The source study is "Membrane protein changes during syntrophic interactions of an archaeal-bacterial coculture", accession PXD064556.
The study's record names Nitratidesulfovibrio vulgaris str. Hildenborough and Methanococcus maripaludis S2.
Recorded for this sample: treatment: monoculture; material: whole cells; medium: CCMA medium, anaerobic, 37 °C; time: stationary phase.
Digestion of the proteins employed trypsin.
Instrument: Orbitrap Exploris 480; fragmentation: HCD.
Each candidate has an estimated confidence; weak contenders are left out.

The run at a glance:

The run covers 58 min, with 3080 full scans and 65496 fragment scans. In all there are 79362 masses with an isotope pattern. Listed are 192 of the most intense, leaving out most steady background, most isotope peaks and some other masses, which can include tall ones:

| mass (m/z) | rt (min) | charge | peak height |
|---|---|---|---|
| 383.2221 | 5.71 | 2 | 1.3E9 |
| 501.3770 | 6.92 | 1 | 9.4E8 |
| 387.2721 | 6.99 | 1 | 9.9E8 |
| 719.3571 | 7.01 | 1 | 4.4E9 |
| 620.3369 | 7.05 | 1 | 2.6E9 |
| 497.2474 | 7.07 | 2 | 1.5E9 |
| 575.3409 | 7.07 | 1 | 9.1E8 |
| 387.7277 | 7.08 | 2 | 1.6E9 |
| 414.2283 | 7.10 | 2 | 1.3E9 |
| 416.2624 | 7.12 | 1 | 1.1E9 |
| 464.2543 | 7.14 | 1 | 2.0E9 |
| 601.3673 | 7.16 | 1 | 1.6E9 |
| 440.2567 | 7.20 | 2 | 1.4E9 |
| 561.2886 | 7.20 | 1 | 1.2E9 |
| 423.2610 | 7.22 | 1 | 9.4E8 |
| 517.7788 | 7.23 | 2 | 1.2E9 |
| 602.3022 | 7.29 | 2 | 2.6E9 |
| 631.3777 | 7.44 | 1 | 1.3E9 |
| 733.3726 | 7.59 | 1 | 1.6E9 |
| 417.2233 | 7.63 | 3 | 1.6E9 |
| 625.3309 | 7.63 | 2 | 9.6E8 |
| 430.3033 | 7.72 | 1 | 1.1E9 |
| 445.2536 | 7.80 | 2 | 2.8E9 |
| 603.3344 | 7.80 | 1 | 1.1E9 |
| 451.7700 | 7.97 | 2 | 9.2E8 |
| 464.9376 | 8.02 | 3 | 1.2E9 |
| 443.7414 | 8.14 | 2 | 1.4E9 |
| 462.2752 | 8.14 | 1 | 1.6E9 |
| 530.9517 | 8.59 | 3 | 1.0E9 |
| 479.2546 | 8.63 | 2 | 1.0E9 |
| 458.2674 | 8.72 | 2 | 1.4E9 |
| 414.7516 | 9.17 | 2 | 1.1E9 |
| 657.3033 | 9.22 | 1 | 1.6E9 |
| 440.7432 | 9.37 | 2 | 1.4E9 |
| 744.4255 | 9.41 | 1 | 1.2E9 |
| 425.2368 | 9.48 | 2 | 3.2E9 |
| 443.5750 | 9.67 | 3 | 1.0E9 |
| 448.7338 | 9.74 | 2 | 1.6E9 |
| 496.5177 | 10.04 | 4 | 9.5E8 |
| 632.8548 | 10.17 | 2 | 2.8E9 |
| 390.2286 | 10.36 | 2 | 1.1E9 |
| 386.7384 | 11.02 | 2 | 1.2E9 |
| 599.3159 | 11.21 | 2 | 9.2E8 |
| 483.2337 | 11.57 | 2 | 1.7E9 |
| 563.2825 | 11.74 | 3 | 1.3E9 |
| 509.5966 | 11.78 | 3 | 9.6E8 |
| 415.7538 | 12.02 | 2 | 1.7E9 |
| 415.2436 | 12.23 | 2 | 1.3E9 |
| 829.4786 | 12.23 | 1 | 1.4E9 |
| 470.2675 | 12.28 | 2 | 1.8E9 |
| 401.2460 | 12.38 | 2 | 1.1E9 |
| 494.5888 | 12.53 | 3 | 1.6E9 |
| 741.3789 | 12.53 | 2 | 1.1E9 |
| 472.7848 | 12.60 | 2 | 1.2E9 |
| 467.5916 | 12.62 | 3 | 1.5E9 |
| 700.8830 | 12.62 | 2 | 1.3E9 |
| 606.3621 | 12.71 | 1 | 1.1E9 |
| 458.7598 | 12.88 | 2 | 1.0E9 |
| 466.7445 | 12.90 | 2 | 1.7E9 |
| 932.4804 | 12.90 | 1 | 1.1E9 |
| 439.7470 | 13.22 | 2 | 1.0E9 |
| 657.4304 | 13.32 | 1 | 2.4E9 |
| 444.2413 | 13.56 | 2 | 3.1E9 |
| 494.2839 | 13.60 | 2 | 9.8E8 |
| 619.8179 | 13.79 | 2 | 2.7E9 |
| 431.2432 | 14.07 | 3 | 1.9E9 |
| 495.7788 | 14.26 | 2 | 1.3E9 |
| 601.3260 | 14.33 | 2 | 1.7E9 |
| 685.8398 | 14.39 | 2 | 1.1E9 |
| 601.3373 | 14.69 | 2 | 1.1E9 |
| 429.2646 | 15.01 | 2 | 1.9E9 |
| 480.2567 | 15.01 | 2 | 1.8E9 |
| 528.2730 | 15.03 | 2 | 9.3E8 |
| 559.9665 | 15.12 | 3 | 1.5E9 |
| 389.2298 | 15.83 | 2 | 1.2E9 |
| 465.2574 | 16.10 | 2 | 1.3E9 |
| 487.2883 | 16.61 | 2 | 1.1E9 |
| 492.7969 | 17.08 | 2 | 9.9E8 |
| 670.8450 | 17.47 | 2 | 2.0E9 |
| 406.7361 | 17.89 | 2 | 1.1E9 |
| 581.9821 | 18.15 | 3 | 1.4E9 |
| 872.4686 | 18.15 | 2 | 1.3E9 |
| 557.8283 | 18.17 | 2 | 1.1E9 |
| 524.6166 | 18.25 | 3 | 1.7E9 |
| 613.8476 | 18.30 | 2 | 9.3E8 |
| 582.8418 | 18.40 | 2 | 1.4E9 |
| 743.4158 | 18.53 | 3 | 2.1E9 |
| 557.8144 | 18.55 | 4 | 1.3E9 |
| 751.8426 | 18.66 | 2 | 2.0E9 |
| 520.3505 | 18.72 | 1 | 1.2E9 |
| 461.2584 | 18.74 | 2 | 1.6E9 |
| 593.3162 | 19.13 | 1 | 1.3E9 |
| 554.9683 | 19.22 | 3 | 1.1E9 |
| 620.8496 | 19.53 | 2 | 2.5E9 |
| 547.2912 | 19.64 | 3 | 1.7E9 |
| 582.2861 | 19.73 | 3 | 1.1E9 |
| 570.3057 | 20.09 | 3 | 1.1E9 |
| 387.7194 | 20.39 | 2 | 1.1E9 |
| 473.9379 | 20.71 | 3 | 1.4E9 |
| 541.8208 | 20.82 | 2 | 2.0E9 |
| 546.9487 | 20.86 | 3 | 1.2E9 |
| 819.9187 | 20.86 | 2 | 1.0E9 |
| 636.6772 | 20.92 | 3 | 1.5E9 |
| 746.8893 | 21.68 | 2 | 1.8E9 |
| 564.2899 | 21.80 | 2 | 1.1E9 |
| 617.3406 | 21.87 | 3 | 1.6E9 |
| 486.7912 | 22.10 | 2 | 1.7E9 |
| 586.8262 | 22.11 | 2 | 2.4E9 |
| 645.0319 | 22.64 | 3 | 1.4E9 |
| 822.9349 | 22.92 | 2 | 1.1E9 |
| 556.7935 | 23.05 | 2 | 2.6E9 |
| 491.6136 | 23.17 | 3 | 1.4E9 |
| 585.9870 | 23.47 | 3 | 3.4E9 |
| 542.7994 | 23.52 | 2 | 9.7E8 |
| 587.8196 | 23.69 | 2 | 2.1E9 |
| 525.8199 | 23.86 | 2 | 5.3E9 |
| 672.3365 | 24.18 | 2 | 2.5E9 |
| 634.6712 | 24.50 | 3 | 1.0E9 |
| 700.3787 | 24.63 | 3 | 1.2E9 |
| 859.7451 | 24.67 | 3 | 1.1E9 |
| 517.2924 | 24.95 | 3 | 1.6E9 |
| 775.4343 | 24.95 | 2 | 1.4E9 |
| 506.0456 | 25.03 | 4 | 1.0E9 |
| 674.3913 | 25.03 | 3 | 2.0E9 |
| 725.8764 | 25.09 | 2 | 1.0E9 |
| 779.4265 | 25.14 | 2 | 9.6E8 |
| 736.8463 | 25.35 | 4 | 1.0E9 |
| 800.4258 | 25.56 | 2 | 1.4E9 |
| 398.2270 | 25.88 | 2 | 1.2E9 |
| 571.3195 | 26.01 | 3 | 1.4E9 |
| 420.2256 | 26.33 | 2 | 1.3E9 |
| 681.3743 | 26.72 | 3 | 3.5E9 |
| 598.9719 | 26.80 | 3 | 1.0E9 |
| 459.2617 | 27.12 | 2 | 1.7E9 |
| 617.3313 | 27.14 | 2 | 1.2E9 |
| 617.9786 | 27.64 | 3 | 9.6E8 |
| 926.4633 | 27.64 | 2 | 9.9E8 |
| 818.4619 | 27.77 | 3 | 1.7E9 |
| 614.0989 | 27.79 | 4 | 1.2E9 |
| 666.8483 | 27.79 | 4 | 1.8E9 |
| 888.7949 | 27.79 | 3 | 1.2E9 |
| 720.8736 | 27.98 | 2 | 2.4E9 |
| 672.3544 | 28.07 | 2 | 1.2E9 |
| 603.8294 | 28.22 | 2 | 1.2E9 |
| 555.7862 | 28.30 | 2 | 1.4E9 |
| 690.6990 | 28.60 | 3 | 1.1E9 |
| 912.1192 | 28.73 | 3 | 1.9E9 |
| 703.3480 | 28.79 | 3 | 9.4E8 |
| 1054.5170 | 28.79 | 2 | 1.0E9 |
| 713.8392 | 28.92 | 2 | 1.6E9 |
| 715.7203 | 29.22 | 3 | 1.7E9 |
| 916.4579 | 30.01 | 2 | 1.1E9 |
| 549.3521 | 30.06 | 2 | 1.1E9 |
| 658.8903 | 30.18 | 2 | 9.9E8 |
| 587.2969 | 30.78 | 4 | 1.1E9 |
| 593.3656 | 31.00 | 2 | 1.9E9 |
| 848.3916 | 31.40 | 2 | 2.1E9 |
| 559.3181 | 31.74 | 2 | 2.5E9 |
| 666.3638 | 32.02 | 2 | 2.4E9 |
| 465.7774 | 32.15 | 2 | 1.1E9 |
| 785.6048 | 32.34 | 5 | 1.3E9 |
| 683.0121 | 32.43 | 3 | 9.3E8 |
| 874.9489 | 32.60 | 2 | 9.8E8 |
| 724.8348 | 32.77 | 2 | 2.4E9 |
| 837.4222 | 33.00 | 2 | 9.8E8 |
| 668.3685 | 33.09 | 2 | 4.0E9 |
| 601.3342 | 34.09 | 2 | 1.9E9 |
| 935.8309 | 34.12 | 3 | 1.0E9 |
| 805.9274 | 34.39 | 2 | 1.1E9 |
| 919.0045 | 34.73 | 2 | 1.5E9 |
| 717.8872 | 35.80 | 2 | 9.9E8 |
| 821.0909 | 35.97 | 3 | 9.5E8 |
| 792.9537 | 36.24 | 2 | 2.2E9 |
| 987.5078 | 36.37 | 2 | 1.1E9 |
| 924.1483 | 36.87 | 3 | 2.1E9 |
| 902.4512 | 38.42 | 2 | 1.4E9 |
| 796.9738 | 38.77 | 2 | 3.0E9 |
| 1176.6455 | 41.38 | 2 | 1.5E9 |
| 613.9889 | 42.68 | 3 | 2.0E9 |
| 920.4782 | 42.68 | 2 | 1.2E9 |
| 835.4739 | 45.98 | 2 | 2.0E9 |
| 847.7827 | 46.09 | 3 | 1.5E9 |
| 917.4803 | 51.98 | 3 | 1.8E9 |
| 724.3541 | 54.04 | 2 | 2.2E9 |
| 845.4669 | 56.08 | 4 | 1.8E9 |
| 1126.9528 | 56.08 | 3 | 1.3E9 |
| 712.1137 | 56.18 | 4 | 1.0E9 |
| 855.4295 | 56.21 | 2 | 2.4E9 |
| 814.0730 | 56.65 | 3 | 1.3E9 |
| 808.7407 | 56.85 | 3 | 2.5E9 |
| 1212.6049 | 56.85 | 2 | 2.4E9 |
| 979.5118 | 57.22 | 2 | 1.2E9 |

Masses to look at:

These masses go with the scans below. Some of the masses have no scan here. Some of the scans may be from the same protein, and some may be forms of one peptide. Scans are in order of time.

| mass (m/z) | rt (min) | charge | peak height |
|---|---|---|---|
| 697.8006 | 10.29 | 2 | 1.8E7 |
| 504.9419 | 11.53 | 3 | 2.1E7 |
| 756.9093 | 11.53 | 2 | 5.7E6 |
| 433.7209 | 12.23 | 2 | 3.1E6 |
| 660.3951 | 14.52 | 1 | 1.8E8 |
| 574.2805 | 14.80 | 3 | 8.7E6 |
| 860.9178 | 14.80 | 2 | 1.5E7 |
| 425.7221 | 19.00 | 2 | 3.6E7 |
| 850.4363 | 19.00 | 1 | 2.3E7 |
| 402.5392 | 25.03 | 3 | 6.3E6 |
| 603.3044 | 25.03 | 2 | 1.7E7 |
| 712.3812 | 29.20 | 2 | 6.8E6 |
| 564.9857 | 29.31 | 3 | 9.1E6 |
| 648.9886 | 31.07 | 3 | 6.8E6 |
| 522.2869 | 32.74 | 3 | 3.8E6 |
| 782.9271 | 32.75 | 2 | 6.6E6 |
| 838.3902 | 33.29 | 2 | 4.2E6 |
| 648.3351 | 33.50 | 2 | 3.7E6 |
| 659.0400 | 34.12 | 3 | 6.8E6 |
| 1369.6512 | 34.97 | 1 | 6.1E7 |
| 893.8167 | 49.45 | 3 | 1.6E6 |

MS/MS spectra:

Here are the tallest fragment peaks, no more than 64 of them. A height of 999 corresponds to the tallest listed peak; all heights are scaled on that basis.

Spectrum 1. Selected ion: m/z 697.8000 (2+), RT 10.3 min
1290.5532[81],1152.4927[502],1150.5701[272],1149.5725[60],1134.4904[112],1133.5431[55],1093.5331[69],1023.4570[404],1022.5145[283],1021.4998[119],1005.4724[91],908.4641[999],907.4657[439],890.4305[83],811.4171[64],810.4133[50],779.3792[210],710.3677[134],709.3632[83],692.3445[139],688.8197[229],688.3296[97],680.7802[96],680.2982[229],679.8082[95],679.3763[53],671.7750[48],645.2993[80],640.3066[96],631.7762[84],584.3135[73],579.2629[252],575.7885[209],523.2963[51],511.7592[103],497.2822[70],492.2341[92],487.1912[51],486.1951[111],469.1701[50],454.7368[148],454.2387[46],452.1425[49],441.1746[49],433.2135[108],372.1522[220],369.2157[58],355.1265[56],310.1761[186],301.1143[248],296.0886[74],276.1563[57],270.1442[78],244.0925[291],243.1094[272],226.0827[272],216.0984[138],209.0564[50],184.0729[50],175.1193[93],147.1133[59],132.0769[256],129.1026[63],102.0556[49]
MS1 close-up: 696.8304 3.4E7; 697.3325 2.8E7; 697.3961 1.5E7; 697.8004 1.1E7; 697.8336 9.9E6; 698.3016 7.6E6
Annotation: 147.1133: y1 +K | 276.1563: y2 +E | 492.2341: y4 +SE | 579.2629: y5 +S | 692.3445: y6 +L | 779.3792: y7 +S | 1023.4570: y9 +DE | 1152.4927: y10 +E | 243.1094: b2 +NQ | 372.1522: b3 +E | 129.1026: y1-H2O | 1134.4904: y10-H2O | 631.7762: y11-H2O++ | 226.0827: b2-NH3 | 355.1265: b3-NH3 | 469.1701: b4-H2O | 102.0556: imm(E)
Candidate sequences:
  NQEDESLSSEEK 0.99
From: Glycine--tRNA ligase (glyS, Q6M0Q7)
Another precursor seems to contribute: NEGANPTGSFKDR/2 at m/z 696.83, with 175.1193: y1 | 244.0925: b2 | 301.1143: b3 | 486.1951: b5 | 709.3632: y6 | 810.4133: y7 | 907.4657: y8 | 1149.5725: y11

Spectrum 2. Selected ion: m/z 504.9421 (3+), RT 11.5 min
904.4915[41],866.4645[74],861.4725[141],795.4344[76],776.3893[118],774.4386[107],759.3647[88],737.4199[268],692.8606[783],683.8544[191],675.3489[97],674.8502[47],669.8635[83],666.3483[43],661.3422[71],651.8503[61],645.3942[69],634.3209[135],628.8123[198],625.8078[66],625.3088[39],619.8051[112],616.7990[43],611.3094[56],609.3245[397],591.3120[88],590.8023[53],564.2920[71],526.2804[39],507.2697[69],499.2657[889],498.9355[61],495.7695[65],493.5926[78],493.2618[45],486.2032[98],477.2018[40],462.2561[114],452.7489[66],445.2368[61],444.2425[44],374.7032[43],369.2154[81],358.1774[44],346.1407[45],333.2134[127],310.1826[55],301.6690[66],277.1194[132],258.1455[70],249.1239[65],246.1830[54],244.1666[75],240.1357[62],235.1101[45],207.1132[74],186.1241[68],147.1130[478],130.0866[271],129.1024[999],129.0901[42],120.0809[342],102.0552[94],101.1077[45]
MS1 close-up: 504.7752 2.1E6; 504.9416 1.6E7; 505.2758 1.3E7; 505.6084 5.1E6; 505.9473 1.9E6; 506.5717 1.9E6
Annotation: 147.1130: y1 +K | 246.1830: y2 +V | 333.2134: y3 +S | 462.2561: y4 +E | 609.3245: y5 +F | 737.4199: y6 +K | 369.2154: y6++ | 866.4645: y7 +E | 507.2697: y8++ +F | 564.2920: y9++ +N | 628.8123: y10++ +E | 692.8606: y11++ +K | 129.1024: b2++ +KK | 776.3893: b6 | 904.4915: b7 +K | 452.7489: b7++ | 526.2804: b8++ +F | 590.8023: b9++ +E | 634.3209: b10++ +S | 683.8544: b11++ +V | 130.0866: y1-NH3 | 444.2425: y4-H2O | 591.3120: y5-H2O | 619.8051: y10-H2O++ | 759.3647: b6-NH3 | 625.3088: b10-H2O++ | 625.8078: b10-NH3++ | 674.8502: b11-H2O++ | 101.1077: a1 | 498.9355: precursor-H2O+++ | 499.2657: precursor-NH3+++ | 240.1357: internal KE-H2O | 249.1239: internal FE-CO | 258.1455: internal KE | 277.1194: internal FE | 102.0552: imm(E) | 120.0809: imm(F)
Candidate sequences:
  KKENFEKFESVK 0.99
From: Glycine--tRNA ligase (glyS, Q6M0Q7)

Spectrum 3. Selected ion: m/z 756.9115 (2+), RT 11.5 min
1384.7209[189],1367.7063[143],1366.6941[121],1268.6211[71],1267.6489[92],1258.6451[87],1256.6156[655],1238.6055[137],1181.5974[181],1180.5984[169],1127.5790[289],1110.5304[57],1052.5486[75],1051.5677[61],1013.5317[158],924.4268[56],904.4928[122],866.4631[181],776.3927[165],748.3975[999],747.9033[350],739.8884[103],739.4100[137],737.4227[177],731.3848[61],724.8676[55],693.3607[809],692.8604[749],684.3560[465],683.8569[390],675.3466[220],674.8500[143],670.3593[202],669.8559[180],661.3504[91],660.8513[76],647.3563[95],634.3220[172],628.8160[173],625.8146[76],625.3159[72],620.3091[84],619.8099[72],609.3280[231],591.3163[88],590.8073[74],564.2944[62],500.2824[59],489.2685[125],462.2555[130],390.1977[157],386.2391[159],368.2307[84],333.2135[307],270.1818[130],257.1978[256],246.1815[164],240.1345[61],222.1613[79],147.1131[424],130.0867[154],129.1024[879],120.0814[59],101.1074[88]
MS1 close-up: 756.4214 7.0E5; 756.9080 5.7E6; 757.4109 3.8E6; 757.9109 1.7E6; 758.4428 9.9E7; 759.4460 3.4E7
Same neutral mass as scan 2, at another charge and at about the same time. Shared peaks include that scan's y3, y4, y5, y6, y7, y9++, y10++ and y11++.
Annotation: 147.1131: y1 +K | 246.1815: y2 +V | 333.2135: y3 +S | 462.2555: y4 +E | 609.3280: y5 +F | 737.4227: y6 +K | 866.4631: y7 +E | 1013.5317: y8 +F | 1127.5790: y9 +N | 564.2944: y9++ | 1256.6156: y10 +E | 628.8160: y10++ | 1384.7209: y11 +K | 692.8604: y11++ | 257.1978: b2 +KK | 386.2391: b3 +E | 500.2824: b4 +N | 647.3563: b5 +F | 776.3927: b6 +E | 904.4928: b7 +K | 1051.5677: b8 +F | 1180.5984: b9 +E | 590.8073: b9++ | 1267.6489: b10 +S | 634.3220: b10++ | 1366.6941: b11 +V | 683.8569: b11++ | 129.1024: y1-H2O | 130.0867: y1-NH3 | 591.3163: y5-H2O | 1110.5304: y9-NH3 | 1238.6055: y10-H2O | 619.8099: y10-H2O++ | 620.3091: y10-NH3++ | 1367.7063: y11-NH3 | 684.3560: y11-NH3++ | 368.2307: b3-H2O | 625.3159: b10-H2O++ | 625.8146: b10-NH3++ | 674.8500: b11-H2O++ | 675.3466: b11-NH3++ | 101.1074: a1 | 747.9033: precursor-H2O++ | 748.3975: precursor-NH3++ | 120.0814: imm(F) | 693.3607: y11++ isotope | 1181.5974: b9 isotope
Candidate sequences:
  KKENFEKFESVK 0.99
From: Glycine--tRNA ligase (glyS, Q6M0Q7)

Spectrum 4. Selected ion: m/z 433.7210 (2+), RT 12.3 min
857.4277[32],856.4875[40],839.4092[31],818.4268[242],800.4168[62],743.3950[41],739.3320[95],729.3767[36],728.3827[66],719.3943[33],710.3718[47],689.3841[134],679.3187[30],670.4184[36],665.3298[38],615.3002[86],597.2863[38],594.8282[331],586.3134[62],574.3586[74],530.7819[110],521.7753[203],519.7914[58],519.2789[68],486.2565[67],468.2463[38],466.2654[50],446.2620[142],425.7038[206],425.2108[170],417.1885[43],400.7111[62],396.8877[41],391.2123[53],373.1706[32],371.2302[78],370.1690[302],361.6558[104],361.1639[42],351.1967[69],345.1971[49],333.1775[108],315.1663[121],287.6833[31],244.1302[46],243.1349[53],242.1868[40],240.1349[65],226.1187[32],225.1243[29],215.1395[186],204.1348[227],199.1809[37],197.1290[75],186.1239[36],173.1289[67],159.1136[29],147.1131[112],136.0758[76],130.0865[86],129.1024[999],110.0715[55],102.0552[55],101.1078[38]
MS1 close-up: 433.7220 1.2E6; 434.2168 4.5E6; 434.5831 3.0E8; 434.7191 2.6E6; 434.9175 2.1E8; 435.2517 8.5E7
Annotation: 147.1131: y1 +K | 519.2789: y5 | 719.3943: y7 +SL | 129.1024: y1-H2O | 130.0865: y1-NH3 | 351.1967: y7-H2O++ | 417.1885: b4-H2O | 425.2108: precursor-NH3++ | 101.1078: imm(K)
Candidate sequences:
  M(+15.99)SLSDAVK 0.90
From: Glycine--tRNA ligase (glyS, Q6M0Q7)

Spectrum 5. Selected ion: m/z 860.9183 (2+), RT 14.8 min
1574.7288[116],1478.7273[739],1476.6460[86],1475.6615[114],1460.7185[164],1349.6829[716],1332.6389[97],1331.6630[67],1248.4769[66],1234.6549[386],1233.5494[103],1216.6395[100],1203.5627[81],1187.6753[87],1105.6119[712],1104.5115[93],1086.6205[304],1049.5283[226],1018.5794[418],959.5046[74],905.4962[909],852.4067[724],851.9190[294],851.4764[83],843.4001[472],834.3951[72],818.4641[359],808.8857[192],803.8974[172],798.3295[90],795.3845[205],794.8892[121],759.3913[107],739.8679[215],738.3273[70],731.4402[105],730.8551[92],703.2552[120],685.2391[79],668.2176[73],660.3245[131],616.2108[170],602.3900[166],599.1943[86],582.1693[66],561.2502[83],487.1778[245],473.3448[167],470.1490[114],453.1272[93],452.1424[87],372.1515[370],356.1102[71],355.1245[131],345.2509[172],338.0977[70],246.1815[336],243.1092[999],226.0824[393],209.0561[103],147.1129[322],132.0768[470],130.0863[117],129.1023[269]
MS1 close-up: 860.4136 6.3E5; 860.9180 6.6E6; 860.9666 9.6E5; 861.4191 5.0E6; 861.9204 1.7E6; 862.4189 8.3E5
Compared with scan 1, this peptide measures about 326.24 Da heavier. The peaks in common include scan 1's b2, b3 and y1. Moved by the same mass: that scan's y2 to 602.3900 (y5 here), y4 to 818.4641 (y7 here), y5 to 905.4962 (y8 here), y6 to 1018.5794 (y9 here), y7 to 1105.6119 (y10 here).
Annotation: 147.1129: y1 +K | 246.1815: y2 +V | 345.2509: y3 +V | 473.3448: y4 +K | 602.3900: y5 +E | 818.4641: y7 +SE | 905.4962: y8 +S | 1018.5794: y9 +L | 1105.6119: y10 +S | 1234.6549: y11 +E | 1349.6829: y12 +D | 1478.7273: y13 +E | 739.8679: y13++ | 803.8974: y14++ +Q | 243.1092: b2 +NQ | 372.1515: b3 +E | 487.1778: b4 +D | 703.2552: b6 +ES | 1248.4769: b11 | 1475.6615: b13 +KV | 738.3273: b13++ | 1574.7288: b14 +V | 129.1023: y1-H2O | 130.0863: y1-NH3 | 1216.6395: y11-H2O | 1331.6630: y12-H2O | 1460.7185: y13-H2O | 730.8551: y13-H2O++ | 794.8892: y14-H2O++ | 795.3845: y14-NH3++ | 226.0824: b2-NH3 | 355.1245: b3-NH3 | 470.1490: b4-NH3 | 599.1943: b5-NH3 | 685.2391: b6-H2O | 798.3295: b7-H2O | 851.9190: precursor-H2O++ | 852.4067: precursor-NH3++
Candidate sequences:
  NQEDESLSSEEKVVK 0.99
From: Glycine--tRNA ligase (glyS, Q6M0Q7)

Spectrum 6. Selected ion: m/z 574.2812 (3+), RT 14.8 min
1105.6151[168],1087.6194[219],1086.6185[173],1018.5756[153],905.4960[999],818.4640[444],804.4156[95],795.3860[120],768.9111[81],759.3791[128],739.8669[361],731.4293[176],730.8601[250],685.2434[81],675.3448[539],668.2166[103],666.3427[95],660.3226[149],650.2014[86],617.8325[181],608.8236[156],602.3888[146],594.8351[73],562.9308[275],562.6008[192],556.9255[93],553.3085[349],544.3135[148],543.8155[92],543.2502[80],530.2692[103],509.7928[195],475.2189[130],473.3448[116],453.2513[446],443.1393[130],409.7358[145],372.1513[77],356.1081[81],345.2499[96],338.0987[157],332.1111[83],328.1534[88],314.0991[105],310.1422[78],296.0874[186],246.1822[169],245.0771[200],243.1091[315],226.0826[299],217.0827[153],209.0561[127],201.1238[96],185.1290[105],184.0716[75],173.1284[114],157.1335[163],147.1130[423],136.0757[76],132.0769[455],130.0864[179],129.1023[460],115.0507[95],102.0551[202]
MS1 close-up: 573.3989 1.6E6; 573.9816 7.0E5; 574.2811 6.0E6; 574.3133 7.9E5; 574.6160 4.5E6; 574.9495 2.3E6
Same neutral mass as scan 5, at another charge and at about the same time. The peaks in common include that scan's y3, y4, y5, y7, y8, y9, y10 and y13++.
Annotation: 147.1130: y1 +K | 246.1822: y2 +V | 345.2499: y3 +V | 173.1284: y3++ | 473.3448: y4 +K | 602.3888: y5 +E | 731.4293: y6 +E | 818.4640: y7 +S | 409.7358: y7++ | 905.4960: y8 +S | 453.2513: y8++ | 1018.5756: y9 +L | 509.7928: y9++ | 1105.6151: y10 +S | 553.3085: y10++ | 617.8325: y11++ +E | 675.3448: y12++ +D | 739.8669: y13++ +E | 243.1091: b2 +NQ | 372.1513: b3 +E | 129.1023: y1-H2O | 130.0864: y1-NH3 | 608.8236: y11-H2O++ | 666.3427: y12-H2O++ | 730.8601: y13-H2O++ | 795.3860: y14-NH3++ | 226.0826: b2-NH3 | 685.2434: b6-H2O | 201.1238: internal SL | 217.0827: internal ES | 245.0771: internal ED | 314.0991: internal DES-H2O | 332.1111: internal DES | 102.0551: imm(E)
Candidate sequences:
  NQEDESLSSEEKVVK 0.99
From: Glycine--tRNA ligase (glyS, Q6M0Q7)

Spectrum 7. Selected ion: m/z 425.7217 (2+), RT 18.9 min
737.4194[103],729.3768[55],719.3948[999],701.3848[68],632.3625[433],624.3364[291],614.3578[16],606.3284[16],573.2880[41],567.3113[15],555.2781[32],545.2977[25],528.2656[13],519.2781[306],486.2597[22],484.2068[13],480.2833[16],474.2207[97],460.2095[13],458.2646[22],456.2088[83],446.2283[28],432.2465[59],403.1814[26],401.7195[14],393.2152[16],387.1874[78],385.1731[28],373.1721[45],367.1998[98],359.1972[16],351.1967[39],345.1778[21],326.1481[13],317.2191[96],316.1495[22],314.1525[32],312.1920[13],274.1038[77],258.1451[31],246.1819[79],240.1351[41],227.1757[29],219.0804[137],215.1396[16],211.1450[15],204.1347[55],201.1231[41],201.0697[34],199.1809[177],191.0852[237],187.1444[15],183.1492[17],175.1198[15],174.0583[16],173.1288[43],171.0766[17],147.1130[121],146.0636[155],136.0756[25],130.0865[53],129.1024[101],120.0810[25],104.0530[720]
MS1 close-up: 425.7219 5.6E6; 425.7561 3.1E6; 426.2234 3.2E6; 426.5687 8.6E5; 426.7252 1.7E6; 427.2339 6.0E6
Relative to scan 4, the neutral mass is about 16.00 Da lighter. Shared peaks include that scan's y1, y5 and y7.
Annotation: 147.1130: y1 +K | 246.1819: y2 +V | 317.2191: y3 +A | 432.2465: y4 +D | 519.2781: y5 +S | 632.3625: y6 +L | 719.3948: y7 +S | 219.0804: b2 +MS | 129.1024: y1-H2O | 130.0865: y1-NH3 | 614.3578: y6-H2O | 701.3848: y7-H2O | 351.1967: y7-H2O++ | 201.0697: b2-H2O | 314.1525: b3-H2O | 191.0852: a2 | 173.1288: internal SL-CO | 201.1231: internal SL | 274.1038: internal SDA | 316.1495: internal LSD | 373.1721: internal SDAV | 387.1874: internal LSDA | 403.1814: internal SLSD | 104.0530: imm(M)
Candidate sequences:
  MSLSDAVK 0.99
From: Glycine--tRNA ligase (glyS, Q6M0Q7)

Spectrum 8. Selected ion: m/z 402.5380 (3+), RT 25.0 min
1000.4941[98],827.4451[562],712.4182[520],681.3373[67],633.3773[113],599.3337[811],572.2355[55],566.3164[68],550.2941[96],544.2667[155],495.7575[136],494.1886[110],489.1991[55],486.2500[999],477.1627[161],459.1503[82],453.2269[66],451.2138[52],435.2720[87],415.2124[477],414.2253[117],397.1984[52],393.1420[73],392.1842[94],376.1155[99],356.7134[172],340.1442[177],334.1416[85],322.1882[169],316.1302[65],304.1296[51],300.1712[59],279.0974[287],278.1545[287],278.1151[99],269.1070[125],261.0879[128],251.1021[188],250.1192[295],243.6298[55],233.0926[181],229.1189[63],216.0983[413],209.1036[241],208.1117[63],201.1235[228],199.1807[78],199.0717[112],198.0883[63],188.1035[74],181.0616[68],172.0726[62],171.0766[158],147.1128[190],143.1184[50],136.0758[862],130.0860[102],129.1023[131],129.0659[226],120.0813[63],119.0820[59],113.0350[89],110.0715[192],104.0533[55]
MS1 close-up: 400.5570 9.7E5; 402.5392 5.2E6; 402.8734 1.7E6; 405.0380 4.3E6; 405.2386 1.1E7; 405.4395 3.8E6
Annotation: 147.1128: y1 +K | 278.1545: y2 +M | 415.2124: y3 +H | 208.1117: y3++ | 486.2500: y4 +A | 243.6298: y4++ | 599.3337: y5 +L | 300.1712: y5++ | 712.4182: y6 +L | 356.7134: y6++ | 827.4451: y7 +D | 414.2253: y7++ | 495.7575: y8++ +Y | 216.0983: b2 +TN | 494.1886: b4 +YD | 129.1023: y1-H2O | 130.0860: y1-NH3 | 544.2667: y9-NH3++ | 198.0883: b2-H2O | 199.0717: b2-NH3 | 477.1627: b4-NH3 | 188.1035: a2 | 201.1235: internal DL-CO | 209.1036: internal AH | 229.1189: internal DL | 250.1192: internal NY-CO | 251.1021: internal YD-CO | 269.1070: internal HM | 278.1151: internal NY | 279.0974: internal YD | 322.1882: internal LAH | 340.1442: internal AHM | 392.1842: internal YDL | 393.1420: internal NYD | 435.2720: internal LLAH | 453.2269: internal LAHM | 104.0533: imm(M) | 110.0715: imm(H) | 136.0758: imm(Y)
Candidate sequences:
  TNYDLLAHMK 0.99
From: Glycine--tRNA ligase (glyS, Q6M0Q7)

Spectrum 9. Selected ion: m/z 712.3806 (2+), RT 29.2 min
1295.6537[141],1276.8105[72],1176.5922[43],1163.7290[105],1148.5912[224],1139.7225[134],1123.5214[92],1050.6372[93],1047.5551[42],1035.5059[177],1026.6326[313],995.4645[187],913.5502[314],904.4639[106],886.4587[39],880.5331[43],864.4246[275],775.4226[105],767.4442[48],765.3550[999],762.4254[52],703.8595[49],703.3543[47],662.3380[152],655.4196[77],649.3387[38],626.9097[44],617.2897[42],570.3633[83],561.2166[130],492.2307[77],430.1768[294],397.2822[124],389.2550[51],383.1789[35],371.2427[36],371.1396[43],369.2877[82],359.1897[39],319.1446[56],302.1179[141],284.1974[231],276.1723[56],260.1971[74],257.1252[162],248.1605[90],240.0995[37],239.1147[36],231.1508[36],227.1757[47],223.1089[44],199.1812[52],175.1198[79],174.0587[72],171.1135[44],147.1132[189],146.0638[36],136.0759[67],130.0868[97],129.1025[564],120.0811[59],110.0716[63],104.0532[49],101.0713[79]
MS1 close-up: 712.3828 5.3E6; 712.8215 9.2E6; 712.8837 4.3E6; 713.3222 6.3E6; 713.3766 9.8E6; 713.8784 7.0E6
Annotation: 147.1132: y1 +K | 248.1605: y2 +T | 492.2307: y4 +DE | 662.3380: y6 +GI | 775.4226: y7 +I | 904.4639: y8 +E | 1035.5059: y9 +M | 1148.5912: y10 +L | 1295.6537: y11 +F | 276.1723: b2 +KF | 389.2550: b3 +L | 649.3387: b5 +ME | 762.4254: b6 +I | 1047.5551: b9 +GID | 1176.5922: b10 +E | 129.1025: y1-H2O | 130.0868: y1-NH3 | 359.1897: y3-H2O | 886.4587: y8-H2O | 371.2427: b3-H2O | 703.8595: precursor-NH3++ | 104.0532: imm(M) | 120.0811: imm(F)
Candidate sequences:
  KFLMEIGIDETK 0.99
From: Glycine--tRNA ligase (glyS, Q6M0Q7)
Another precursor seems to contribute: IGIILGTRPEIIK/2 at m/z 711.96, with 171.1135: b2 | 260.1971: y2 | 284.1974: b3 | 397.2822: b4 | 913.5502: y8 | 1026.6326: y9 | 1050.6372: b10 | 1139.7225: y10

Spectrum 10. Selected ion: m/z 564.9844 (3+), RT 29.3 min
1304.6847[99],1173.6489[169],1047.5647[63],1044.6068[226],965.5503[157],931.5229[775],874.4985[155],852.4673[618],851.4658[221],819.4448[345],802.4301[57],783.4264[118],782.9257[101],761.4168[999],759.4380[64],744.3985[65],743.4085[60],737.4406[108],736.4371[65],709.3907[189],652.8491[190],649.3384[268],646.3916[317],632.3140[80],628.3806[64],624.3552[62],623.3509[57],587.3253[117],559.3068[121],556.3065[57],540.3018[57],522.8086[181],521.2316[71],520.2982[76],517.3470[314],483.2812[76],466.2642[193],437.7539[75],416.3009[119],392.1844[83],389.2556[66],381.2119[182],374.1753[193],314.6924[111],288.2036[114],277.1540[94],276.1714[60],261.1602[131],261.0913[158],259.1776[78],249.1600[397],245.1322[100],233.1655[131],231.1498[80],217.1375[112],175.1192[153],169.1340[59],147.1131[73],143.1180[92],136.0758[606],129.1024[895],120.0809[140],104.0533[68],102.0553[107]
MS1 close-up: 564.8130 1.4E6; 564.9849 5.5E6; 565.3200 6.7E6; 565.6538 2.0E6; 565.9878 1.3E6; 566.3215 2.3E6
Relative to scan 9, the neutral mass is about 269.18 Da heavier. Recurring here: scan 9's b2, b3, b5 and b9. Shifted by that mass: that scan's y1 to 416.3009 (y3 here), y2 to 517.3470 (y4 here), y4 to 761.4168 (y6 here), y6 to 931.5229 (y8 here), y7 to 1044.6068 (y9 here).
Annotation: 175.1192: y1 +R | 288.2036: y2 +L | 416.3009: y3 +K | 517.3470: y4 +T | 259.1776: y4++ | 646.3916: y5 +E | 761.4168: y6 +D | 381.2119: y6++ | 874.4985: y7 +I | 437.7539: y7++ | 931.5229: y8 +G | 466.2642: y8++ | 1044.6068: y9 +I | 522.8086: y9++ | 1173.6489: y10 +E | 587.3253: y10++ | 1304.6847: y11 +M | 652.8491: y11++ | 709.3907: y12++ +L | 782.9257: y13++ +F | 276.1714: b2 +KF | 389.2556: b3 +L | 520.2982: b4 +M | 649.3384: b5 +E | 819.4448: b7 +IG | 1047.5647: b9 +ID | 628.3806: y5-H2O | 314.6924: y5-H2O++ | 743.4085: y6-H2O | 632.3140: b5-NH3 | 559.3068: precursor-NH3+++ | 217.1375: internal LM-CO | 233.1655: internal FL-CO | 245.1322: internal LM | 261.0913: internal ME | 261.1602: internal FL | 374.1753: internal LME | 102.0553: imm(E) | 104.0533: imm(M) | 120.0809: imm(F) | 783.4264: y13++ isotope
Candidate sequences:
  KFLMEIGIDETKLR 0.99
From: Glycine--tRNA ligase (glyS, Q6M0Q7)

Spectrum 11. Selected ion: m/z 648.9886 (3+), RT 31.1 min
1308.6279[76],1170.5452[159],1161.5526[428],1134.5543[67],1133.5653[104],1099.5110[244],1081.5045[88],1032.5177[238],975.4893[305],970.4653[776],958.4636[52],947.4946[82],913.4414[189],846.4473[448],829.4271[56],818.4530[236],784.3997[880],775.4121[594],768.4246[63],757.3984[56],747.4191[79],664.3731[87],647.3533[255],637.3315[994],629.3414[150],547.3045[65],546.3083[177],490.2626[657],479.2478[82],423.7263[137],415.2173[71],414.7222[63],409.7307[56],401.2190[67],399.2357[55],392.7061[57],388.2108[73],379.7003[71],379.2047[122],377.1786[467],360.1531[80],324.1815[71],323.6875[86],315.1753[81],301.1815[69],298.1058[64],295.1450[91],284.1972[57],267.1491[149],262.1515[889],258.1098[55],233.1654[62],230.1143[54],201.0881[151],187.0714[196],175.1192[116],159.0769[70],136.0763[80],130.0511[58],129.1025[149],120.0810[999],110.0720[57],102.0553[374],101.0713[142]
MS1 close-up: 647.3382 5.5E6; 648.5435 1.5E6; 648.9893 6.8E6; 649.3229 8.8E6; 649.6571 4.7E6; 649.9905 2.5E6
Annotation: 175.1192: y1 +R | 262.1515: y2 +S | 377.1786: y3 +D | 490.2626: y4 +I | 637.3315: y5 +F | 784.3997: y6 +F | 392.7061: y6++ | 913.4414: y7 +E | 970.4653: y8 +G | 1099.5110: y9 +E | 1170.5452: y10 +A | 399.2357: b3 +LRE | 546.3083: b4 +F | 647.3533: b5 +T | 324.1815: b5++ | 775.4121: b6 +Q | 388.2108: b6++ | 846.4473: b7 +A | 423.7263: b7++ | 975.4893: b8 +E | 1032.5177: b9 +G | 1161.5526: b10 +E | 1308.6279: b11 +F | 360.1531: y3-NH3 | 1081.5045: y9-H2O | 629.3414: b5-H2O | 315.1753: b5-H2O++ | 757.3984: b6-H2O | 379.2047: b6-H2O++ | 379.7003: b6-NH3++ | 829.4271: b7-NH3 | 414.7222: b7-H2O++ | 415.2173: b7-NH3++ | 958.4636: b8-NH3 | 479.2478: b8-H2O++ | 747.4191: a6 | 818.4530: a7 | 947.4946: a8 | 1133.5653: a10 | 159.0769: internal EG-CO | 187.0714: internal EG | 201.0881: internal AE | 230.1143: internal TQ | 258.1098: internal AEG | 267.1491: internal FF-CO | 295.1450: internal FF | 101.0713: imm(Q) | 102.0553: imm(E) | 120.0810: imm(F)
Candidate sequences:
  LREFTQAEGEFFIDSR 0.99
From: Glycine--tRNA ligase (glyS, Q6M0Q7)

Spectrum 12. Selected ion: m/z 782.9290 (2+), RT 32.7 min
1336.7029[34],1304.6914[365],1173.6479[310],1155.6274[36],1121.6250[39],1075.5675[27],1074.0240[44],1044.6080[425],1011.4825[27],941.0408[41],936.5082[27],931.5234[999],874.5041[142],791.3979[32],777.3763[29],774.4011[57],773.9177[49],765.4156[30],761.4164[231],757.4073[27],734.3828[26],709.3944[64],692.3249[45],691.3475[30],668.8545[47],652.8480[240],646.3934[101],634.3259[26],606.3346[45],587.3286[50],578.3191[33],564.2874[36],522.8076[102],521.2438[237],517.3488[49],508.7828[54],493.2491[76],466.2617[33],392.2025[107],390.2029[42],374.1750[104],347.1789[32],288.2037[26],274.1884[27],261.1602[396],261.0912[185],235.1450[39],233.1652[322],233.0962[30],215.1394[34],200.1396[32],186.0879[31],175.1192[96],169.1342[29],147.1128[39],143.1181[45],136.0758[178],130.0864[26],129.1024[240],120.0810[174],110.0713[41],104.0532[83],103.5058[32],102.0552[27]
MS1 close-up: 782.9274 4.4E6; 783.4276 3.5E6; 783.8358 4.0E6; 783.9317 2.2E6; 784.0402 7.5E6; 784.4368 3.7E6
Relative to scan 10, this peptide measures about 128.09 Da lighter. Shared peaks include scan 10's y8++, y9, y9++, y10, y10++, y11, y11++ and y12++. Shifted by that mass: scan 10's b3 to 261.1602 (b2 here), b4 to 392.2025 (b3 here), b5 to 521.2438 (b4 here), b7 to 691.3475 (b6 here).
Annotation: 175.1192: y1 +R | 288.2037: y2 +L | 517.3488: y4 +TK | 646.3934: y5 +E | 761.4164: y6 +D | 874.5041: y7 +I | 931.5234: y8 +G | 466.2617: y8++ | 1044.6080: y9 +I | 522.8076: y9++ | 1173.6479: y10 +E | 587.3286: y10++ | 1304.6914: y11 +M | 652.8480: y11++ | 709.3944: y12++ +L | 261.1602: b2 +FL | 392.2025: b3 +M | 521.2438: b4 +E | 634.3259: b5 +I | 691.3475: b6 +G | 578.3191: y10-H2O++ | 233.1652: a2 | 493.2491: a4 | 606.3346: a5 | 773.9177: precursor-H2O++ | 233.0962: internal ME-CO | 261.0912: internal ME | 374.1750: internal LME | 102.0552: imm(E) | 104.0532: imm(M) | 120.0810: imm(F)
Candidate sequences:
  FLMEIGIDETKLR 0.99
From: Glycine--tRNA ligase (glyS, Q6M0Q7)

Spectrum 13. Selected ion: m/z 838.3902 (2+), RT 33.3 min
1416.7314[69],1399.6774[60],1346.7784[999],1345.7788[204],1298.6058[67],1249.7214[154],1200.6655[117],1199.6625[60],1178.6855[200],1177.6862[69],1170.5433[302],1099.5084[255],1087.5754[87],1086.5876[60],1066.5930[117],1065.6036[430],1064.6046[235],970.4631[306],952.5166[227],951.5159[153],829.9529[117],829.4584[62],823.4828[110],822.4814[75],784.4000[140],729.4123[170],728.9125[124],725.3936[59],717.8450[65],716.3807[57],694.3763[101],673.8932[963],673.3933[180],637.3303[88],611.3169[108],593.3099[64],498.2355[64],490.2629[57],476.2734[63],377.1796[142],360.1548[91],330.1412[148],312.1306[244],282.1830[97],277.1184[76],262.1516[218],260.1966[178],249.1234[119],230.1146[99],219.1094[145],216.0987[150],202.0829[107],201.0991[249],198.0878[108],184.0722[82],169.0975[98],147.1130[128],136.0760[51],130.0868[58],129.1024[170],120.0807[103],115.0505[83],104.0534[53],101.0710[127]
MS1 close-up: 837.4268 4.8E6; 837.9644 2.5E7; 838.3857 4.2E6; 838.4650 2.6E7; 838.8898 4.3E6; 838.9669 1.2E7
Relative to scan 11, this peptide measures about 269.18 Da lighter. Recurring here: scan 11's y2, y3, y4, y5, y6, y8, y9 and y10.
Annotation: 262.1516: y2 +SR | 377.1796: y3 +D | 490.2629: y4 +I | 637.3303: y5 +F | 784.4000: y6 +F | 970.4631: y8 +GE | 1099.5084: y9 +E | 1170.5433: y10 +A | 1298.6058: y11 +Q | 277.1184: b2 +EF | 360.1548: b3-H2O | 249.1234: a2 | 101.0710: imm(Q) | 120.0807: imm(F)
Candidate sequences:
  EFTQAEGEFFIDSR 0.99
From: Glycine--tRNA ligase (glyS, Q6M0Q7)
Another precursor seems to contribute: GGSQPAIIEKFASEIK/2 at m/z 837.96, with 115.0505: b2 | 147.1130: y1 | 202.0829: b3 | 260.1966: y2 | 330.1412: b4 | 476.2734: y4 | 611.3169: b7 | 694.3763: y6 | 951.5159: y8 | 1064.6046: y9 | 1177.6862: y10 | 1345.7788: y12

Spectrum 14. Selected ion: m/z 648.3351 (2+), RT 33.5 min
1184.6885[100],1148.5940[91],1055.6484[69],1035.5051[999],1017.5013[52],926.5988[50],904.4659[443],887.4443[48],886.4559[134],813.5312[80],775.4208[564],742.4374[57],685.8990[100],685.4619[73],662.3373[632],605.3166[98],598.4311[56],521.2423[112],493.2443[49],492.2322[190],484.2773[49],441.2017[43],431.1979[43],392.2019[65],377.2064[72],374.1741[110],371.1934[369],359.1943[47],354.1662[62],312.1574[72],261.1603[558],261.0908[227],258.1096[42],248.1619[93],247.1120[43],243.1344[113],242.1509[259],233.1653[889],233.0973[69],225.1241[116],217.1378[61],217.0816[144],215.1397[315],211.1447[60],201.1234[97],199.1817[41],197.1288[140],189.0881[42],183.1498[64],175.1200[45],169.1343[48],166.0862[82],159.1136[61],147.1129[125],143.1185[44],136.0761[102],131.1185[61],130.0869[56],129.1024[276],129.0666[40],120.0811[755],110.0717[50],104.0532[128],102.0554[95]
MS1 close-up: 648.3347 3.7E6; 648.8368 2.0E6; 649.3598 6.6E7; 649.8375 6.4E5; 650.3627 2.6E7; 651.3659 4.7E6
Against scan 9, this peptide measures about 128.09 Da lighter. Shared peaks include scan 9's y1, y2, y4, y6, y7, y8, y9 and y10. Shifted by that mass: scan 9's b3 to 261.1603 (b2 here), b5 to 521.2423 (b4 here).
Annotation: 147.1129: y1 +K | 248.1619: y2 +T | 377.2064: y3 +E | 492.2322: y4 +D | 605.3166: y5 +I | 662.3373: y6 +G | 775.4208: y7 +I | 904.4659: y8 +E | 1035.5051: y9 +M | 1148.5940: y10 +L | 261.1603: b2 +FL | 392.2019: b3 +M | 521.2423: b4 +E | 129.1024: y1-H2O | 130.0869: y1-NH3 | 359.1943: y3-H2O | 886.4559: y8-H2O | 887.4443: y8-NH3 | 1017.5013: y9-H2O | 233.1653: a2 | 215.1397: internal EI-CO | 225.1241: internal EI-H2O | 233.0973: internal ME-CO | 243.1344: internal EI | 261.0908: internal ME | 374.1741: internal LME | 431.1979: internal MEIG | 102.0554: imm(E) | 104.0532: imm(M) | 120.0811: imm(F)
Candidate sequences:
  FLMEIGIDETK 0.99
From: Glycine--tRNA ligase (glyS, Q6M0Q7)

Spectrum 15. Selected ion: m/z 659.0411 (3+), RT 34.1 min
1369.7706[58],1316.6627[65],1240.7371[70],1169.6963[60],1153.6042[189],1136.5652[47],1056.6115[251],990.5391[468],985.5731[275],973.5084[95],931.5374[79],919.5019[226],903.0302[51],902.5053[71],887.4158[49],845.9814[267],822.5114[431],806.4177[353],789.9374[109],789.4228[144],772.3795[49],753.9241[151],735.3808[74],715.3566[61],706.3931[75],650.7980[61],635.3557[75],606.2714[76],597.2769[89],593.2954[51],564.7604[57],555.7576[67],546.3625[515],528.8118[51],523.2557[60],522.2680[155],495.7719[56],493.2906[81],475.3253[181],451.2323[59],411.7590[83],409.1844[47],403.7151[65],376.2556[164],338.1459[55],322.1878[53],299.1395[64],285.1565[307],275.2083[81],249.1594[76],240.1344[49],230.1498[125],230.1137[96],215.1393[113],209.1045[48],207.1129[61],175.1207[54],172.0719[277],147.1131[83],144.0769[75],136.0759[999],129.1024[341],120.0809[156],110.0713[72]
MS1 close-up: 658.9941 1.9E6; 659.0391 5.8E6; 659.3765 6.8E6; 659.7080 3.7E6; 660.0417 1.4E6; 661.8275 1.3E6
Annotation: 147.1131: y1 +K | 275.2083: y2 +K | 376.2556: y3 +T | 475.3253: y4 +V | 546.3625: y5 +A | 822.5114: y7 +YI | 411.7590: y7++ | 985.5731: y8 +Y | 493.2906: y8++ | 1056.6115: y9 +A | 528.8118: y9++ | 1169.6963: y10 +I | 1240.7371: y11 +A | 1369.7706: y12 +E | 753.9241: y13++ +H | 845.9814: y15++ +IA | 172.0719: b2 +NG | 285.1565: b3 +I | 735.3808: b7 | 806.4177: b8 +A | 403.7151: b8++ | 919.5019: b9 +I | 990.5391: b10 +A | 495.7719: b10++ | 1153.6042: b11 +Y | 1316.6627: b12 +Y | 129.1024: y1-H2O | 973.5084: b10-NH3 | 144.0769: a2 | 209.1045: internal AH | 230.1498: internal TK | 322.1878: internal IAH | 338.1459: internal AHE | 409.1844: internal AHEA | 451.2323: internal IAHE | 110.0713: imm(H) | 136.0759: imm(Y)
Candidate sequences:
  NGIIAHEAIAYYIAVTKK 0.99
From: Glycine--tRNA ligase (glyS, Q6M0Q7)

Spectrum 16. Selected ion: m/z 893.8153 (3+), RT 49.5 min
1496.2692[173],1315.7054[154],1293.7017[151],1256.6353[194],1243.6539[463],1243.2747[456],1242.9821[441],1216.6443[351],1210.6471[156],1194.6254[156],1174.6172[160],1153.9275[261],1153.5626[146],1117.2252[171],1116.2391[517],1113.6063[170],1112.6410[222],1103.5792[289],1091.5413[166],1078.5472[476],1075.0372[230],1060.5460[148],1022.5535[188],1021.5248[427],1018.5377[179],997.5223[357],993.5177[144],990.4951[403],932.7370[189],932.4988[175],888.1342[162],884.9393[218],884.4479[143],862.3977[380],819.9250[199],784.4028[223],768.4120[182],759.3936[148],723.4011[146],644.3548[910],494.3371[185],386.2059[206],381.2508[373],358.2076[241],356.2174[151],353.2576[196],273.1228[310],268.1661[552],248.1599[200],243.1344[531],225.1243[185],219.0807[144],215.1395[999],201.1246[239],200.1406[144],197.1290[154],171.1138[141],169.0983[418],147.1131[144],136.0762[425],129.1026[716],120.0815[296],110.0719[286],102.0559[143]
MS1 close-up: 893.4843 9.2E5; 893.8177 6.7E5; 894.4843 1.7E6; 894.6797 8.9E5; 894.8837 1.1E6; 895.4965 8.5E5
Annotation: 147.1131: y1 +K | 248.1599: y2 +T | 1112.6410: y10 | 1174.6172: y22++ | 219.0807: b2 +MS | 784.4028: b15++ | 819.9250: b16++ +A | 993.5177: b19++ +IAY | 1075.0372: b20++ +Y | 1216.6443: b23++ +IAV | 129.1026: y1-H2O | 201.1246: y4-NH3++ | 888.1342: precursor-NH3+++ | 102.0559: imm(E) | 110.0719: imm(H) | 136.0762: imm(Y)
Candidate sequences:
  MSLSDAVKN(+0.98)GIIAHEAIAYYIAVTK 0.40
From: Glycine--tRNA ligase (glyS, Q6M0Q7), if the peptide is right

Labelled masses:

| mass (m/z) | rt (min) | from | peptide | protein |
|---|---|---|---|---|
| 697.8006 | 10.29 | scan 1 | NQEDESLSSEEK | glyS |
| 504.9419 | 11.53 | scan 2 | KKENFEKFESVK | glyS |
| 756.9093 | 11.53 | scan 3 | KKENFEKFESVK | glyS |
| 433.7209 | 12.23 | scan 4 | M(+15.99)SLSDAVK | glyS |
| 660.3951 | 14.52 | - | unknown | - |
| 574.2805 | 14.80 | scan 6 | NQEDESLSSEEKVVK | glyS |
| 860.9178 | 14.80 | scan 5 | NQEDESLSSEEKVVK | glyS |
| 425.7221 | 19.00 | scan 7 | MSLSDAVK | glyS |
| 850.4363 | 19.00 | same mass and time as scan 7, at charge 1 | MSLSDAVK | glyS |
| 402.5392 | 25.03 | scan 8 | TNYDLLAHMK | glyS |
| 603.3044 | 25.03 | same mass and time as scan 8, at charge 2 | TNYDLLAHMK | glyS |
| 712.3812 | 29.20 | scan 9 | KFLMEIGIDETK | glyS |
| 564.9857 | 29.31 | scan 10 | KFLMEIGIDETKLR | glyS |
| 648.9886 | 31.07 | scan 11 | LREFTQAEGEFFIDSR | glyS |
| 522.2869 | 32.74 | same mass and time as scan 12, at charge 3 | FLMEIGIDETKLR | glyS |
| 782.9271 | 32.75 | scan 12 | FLMEIGIDETKLR | glyS |
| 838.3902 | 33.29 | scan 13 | EFTQAEGEFFIDSR | glyS |
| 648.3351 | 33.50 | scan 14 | FLMEIGIDETK | glyS |
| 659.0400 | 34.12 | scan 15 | NGIIAHEAIAYYIAVTKK | glyS |
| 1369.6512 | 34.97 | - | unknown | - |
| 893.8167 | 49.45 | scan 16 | MSLSDAVKN(+0.98)GIIAHEAIAYYIAVTK (only a guess) | glyS, if the peptide is right |

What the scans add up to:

- Scans 1, 2, 3, 4, 5, 6, 7, 8, 9, 10, 11, 12, 13, 14 and 15: 12 peptides of Glycine--tRNA ligase (glyS, Q6M0Q7). These scans cover residues 206-233, 244-297 and 335-344 of its 574 residues. Scan 16 may belong here too.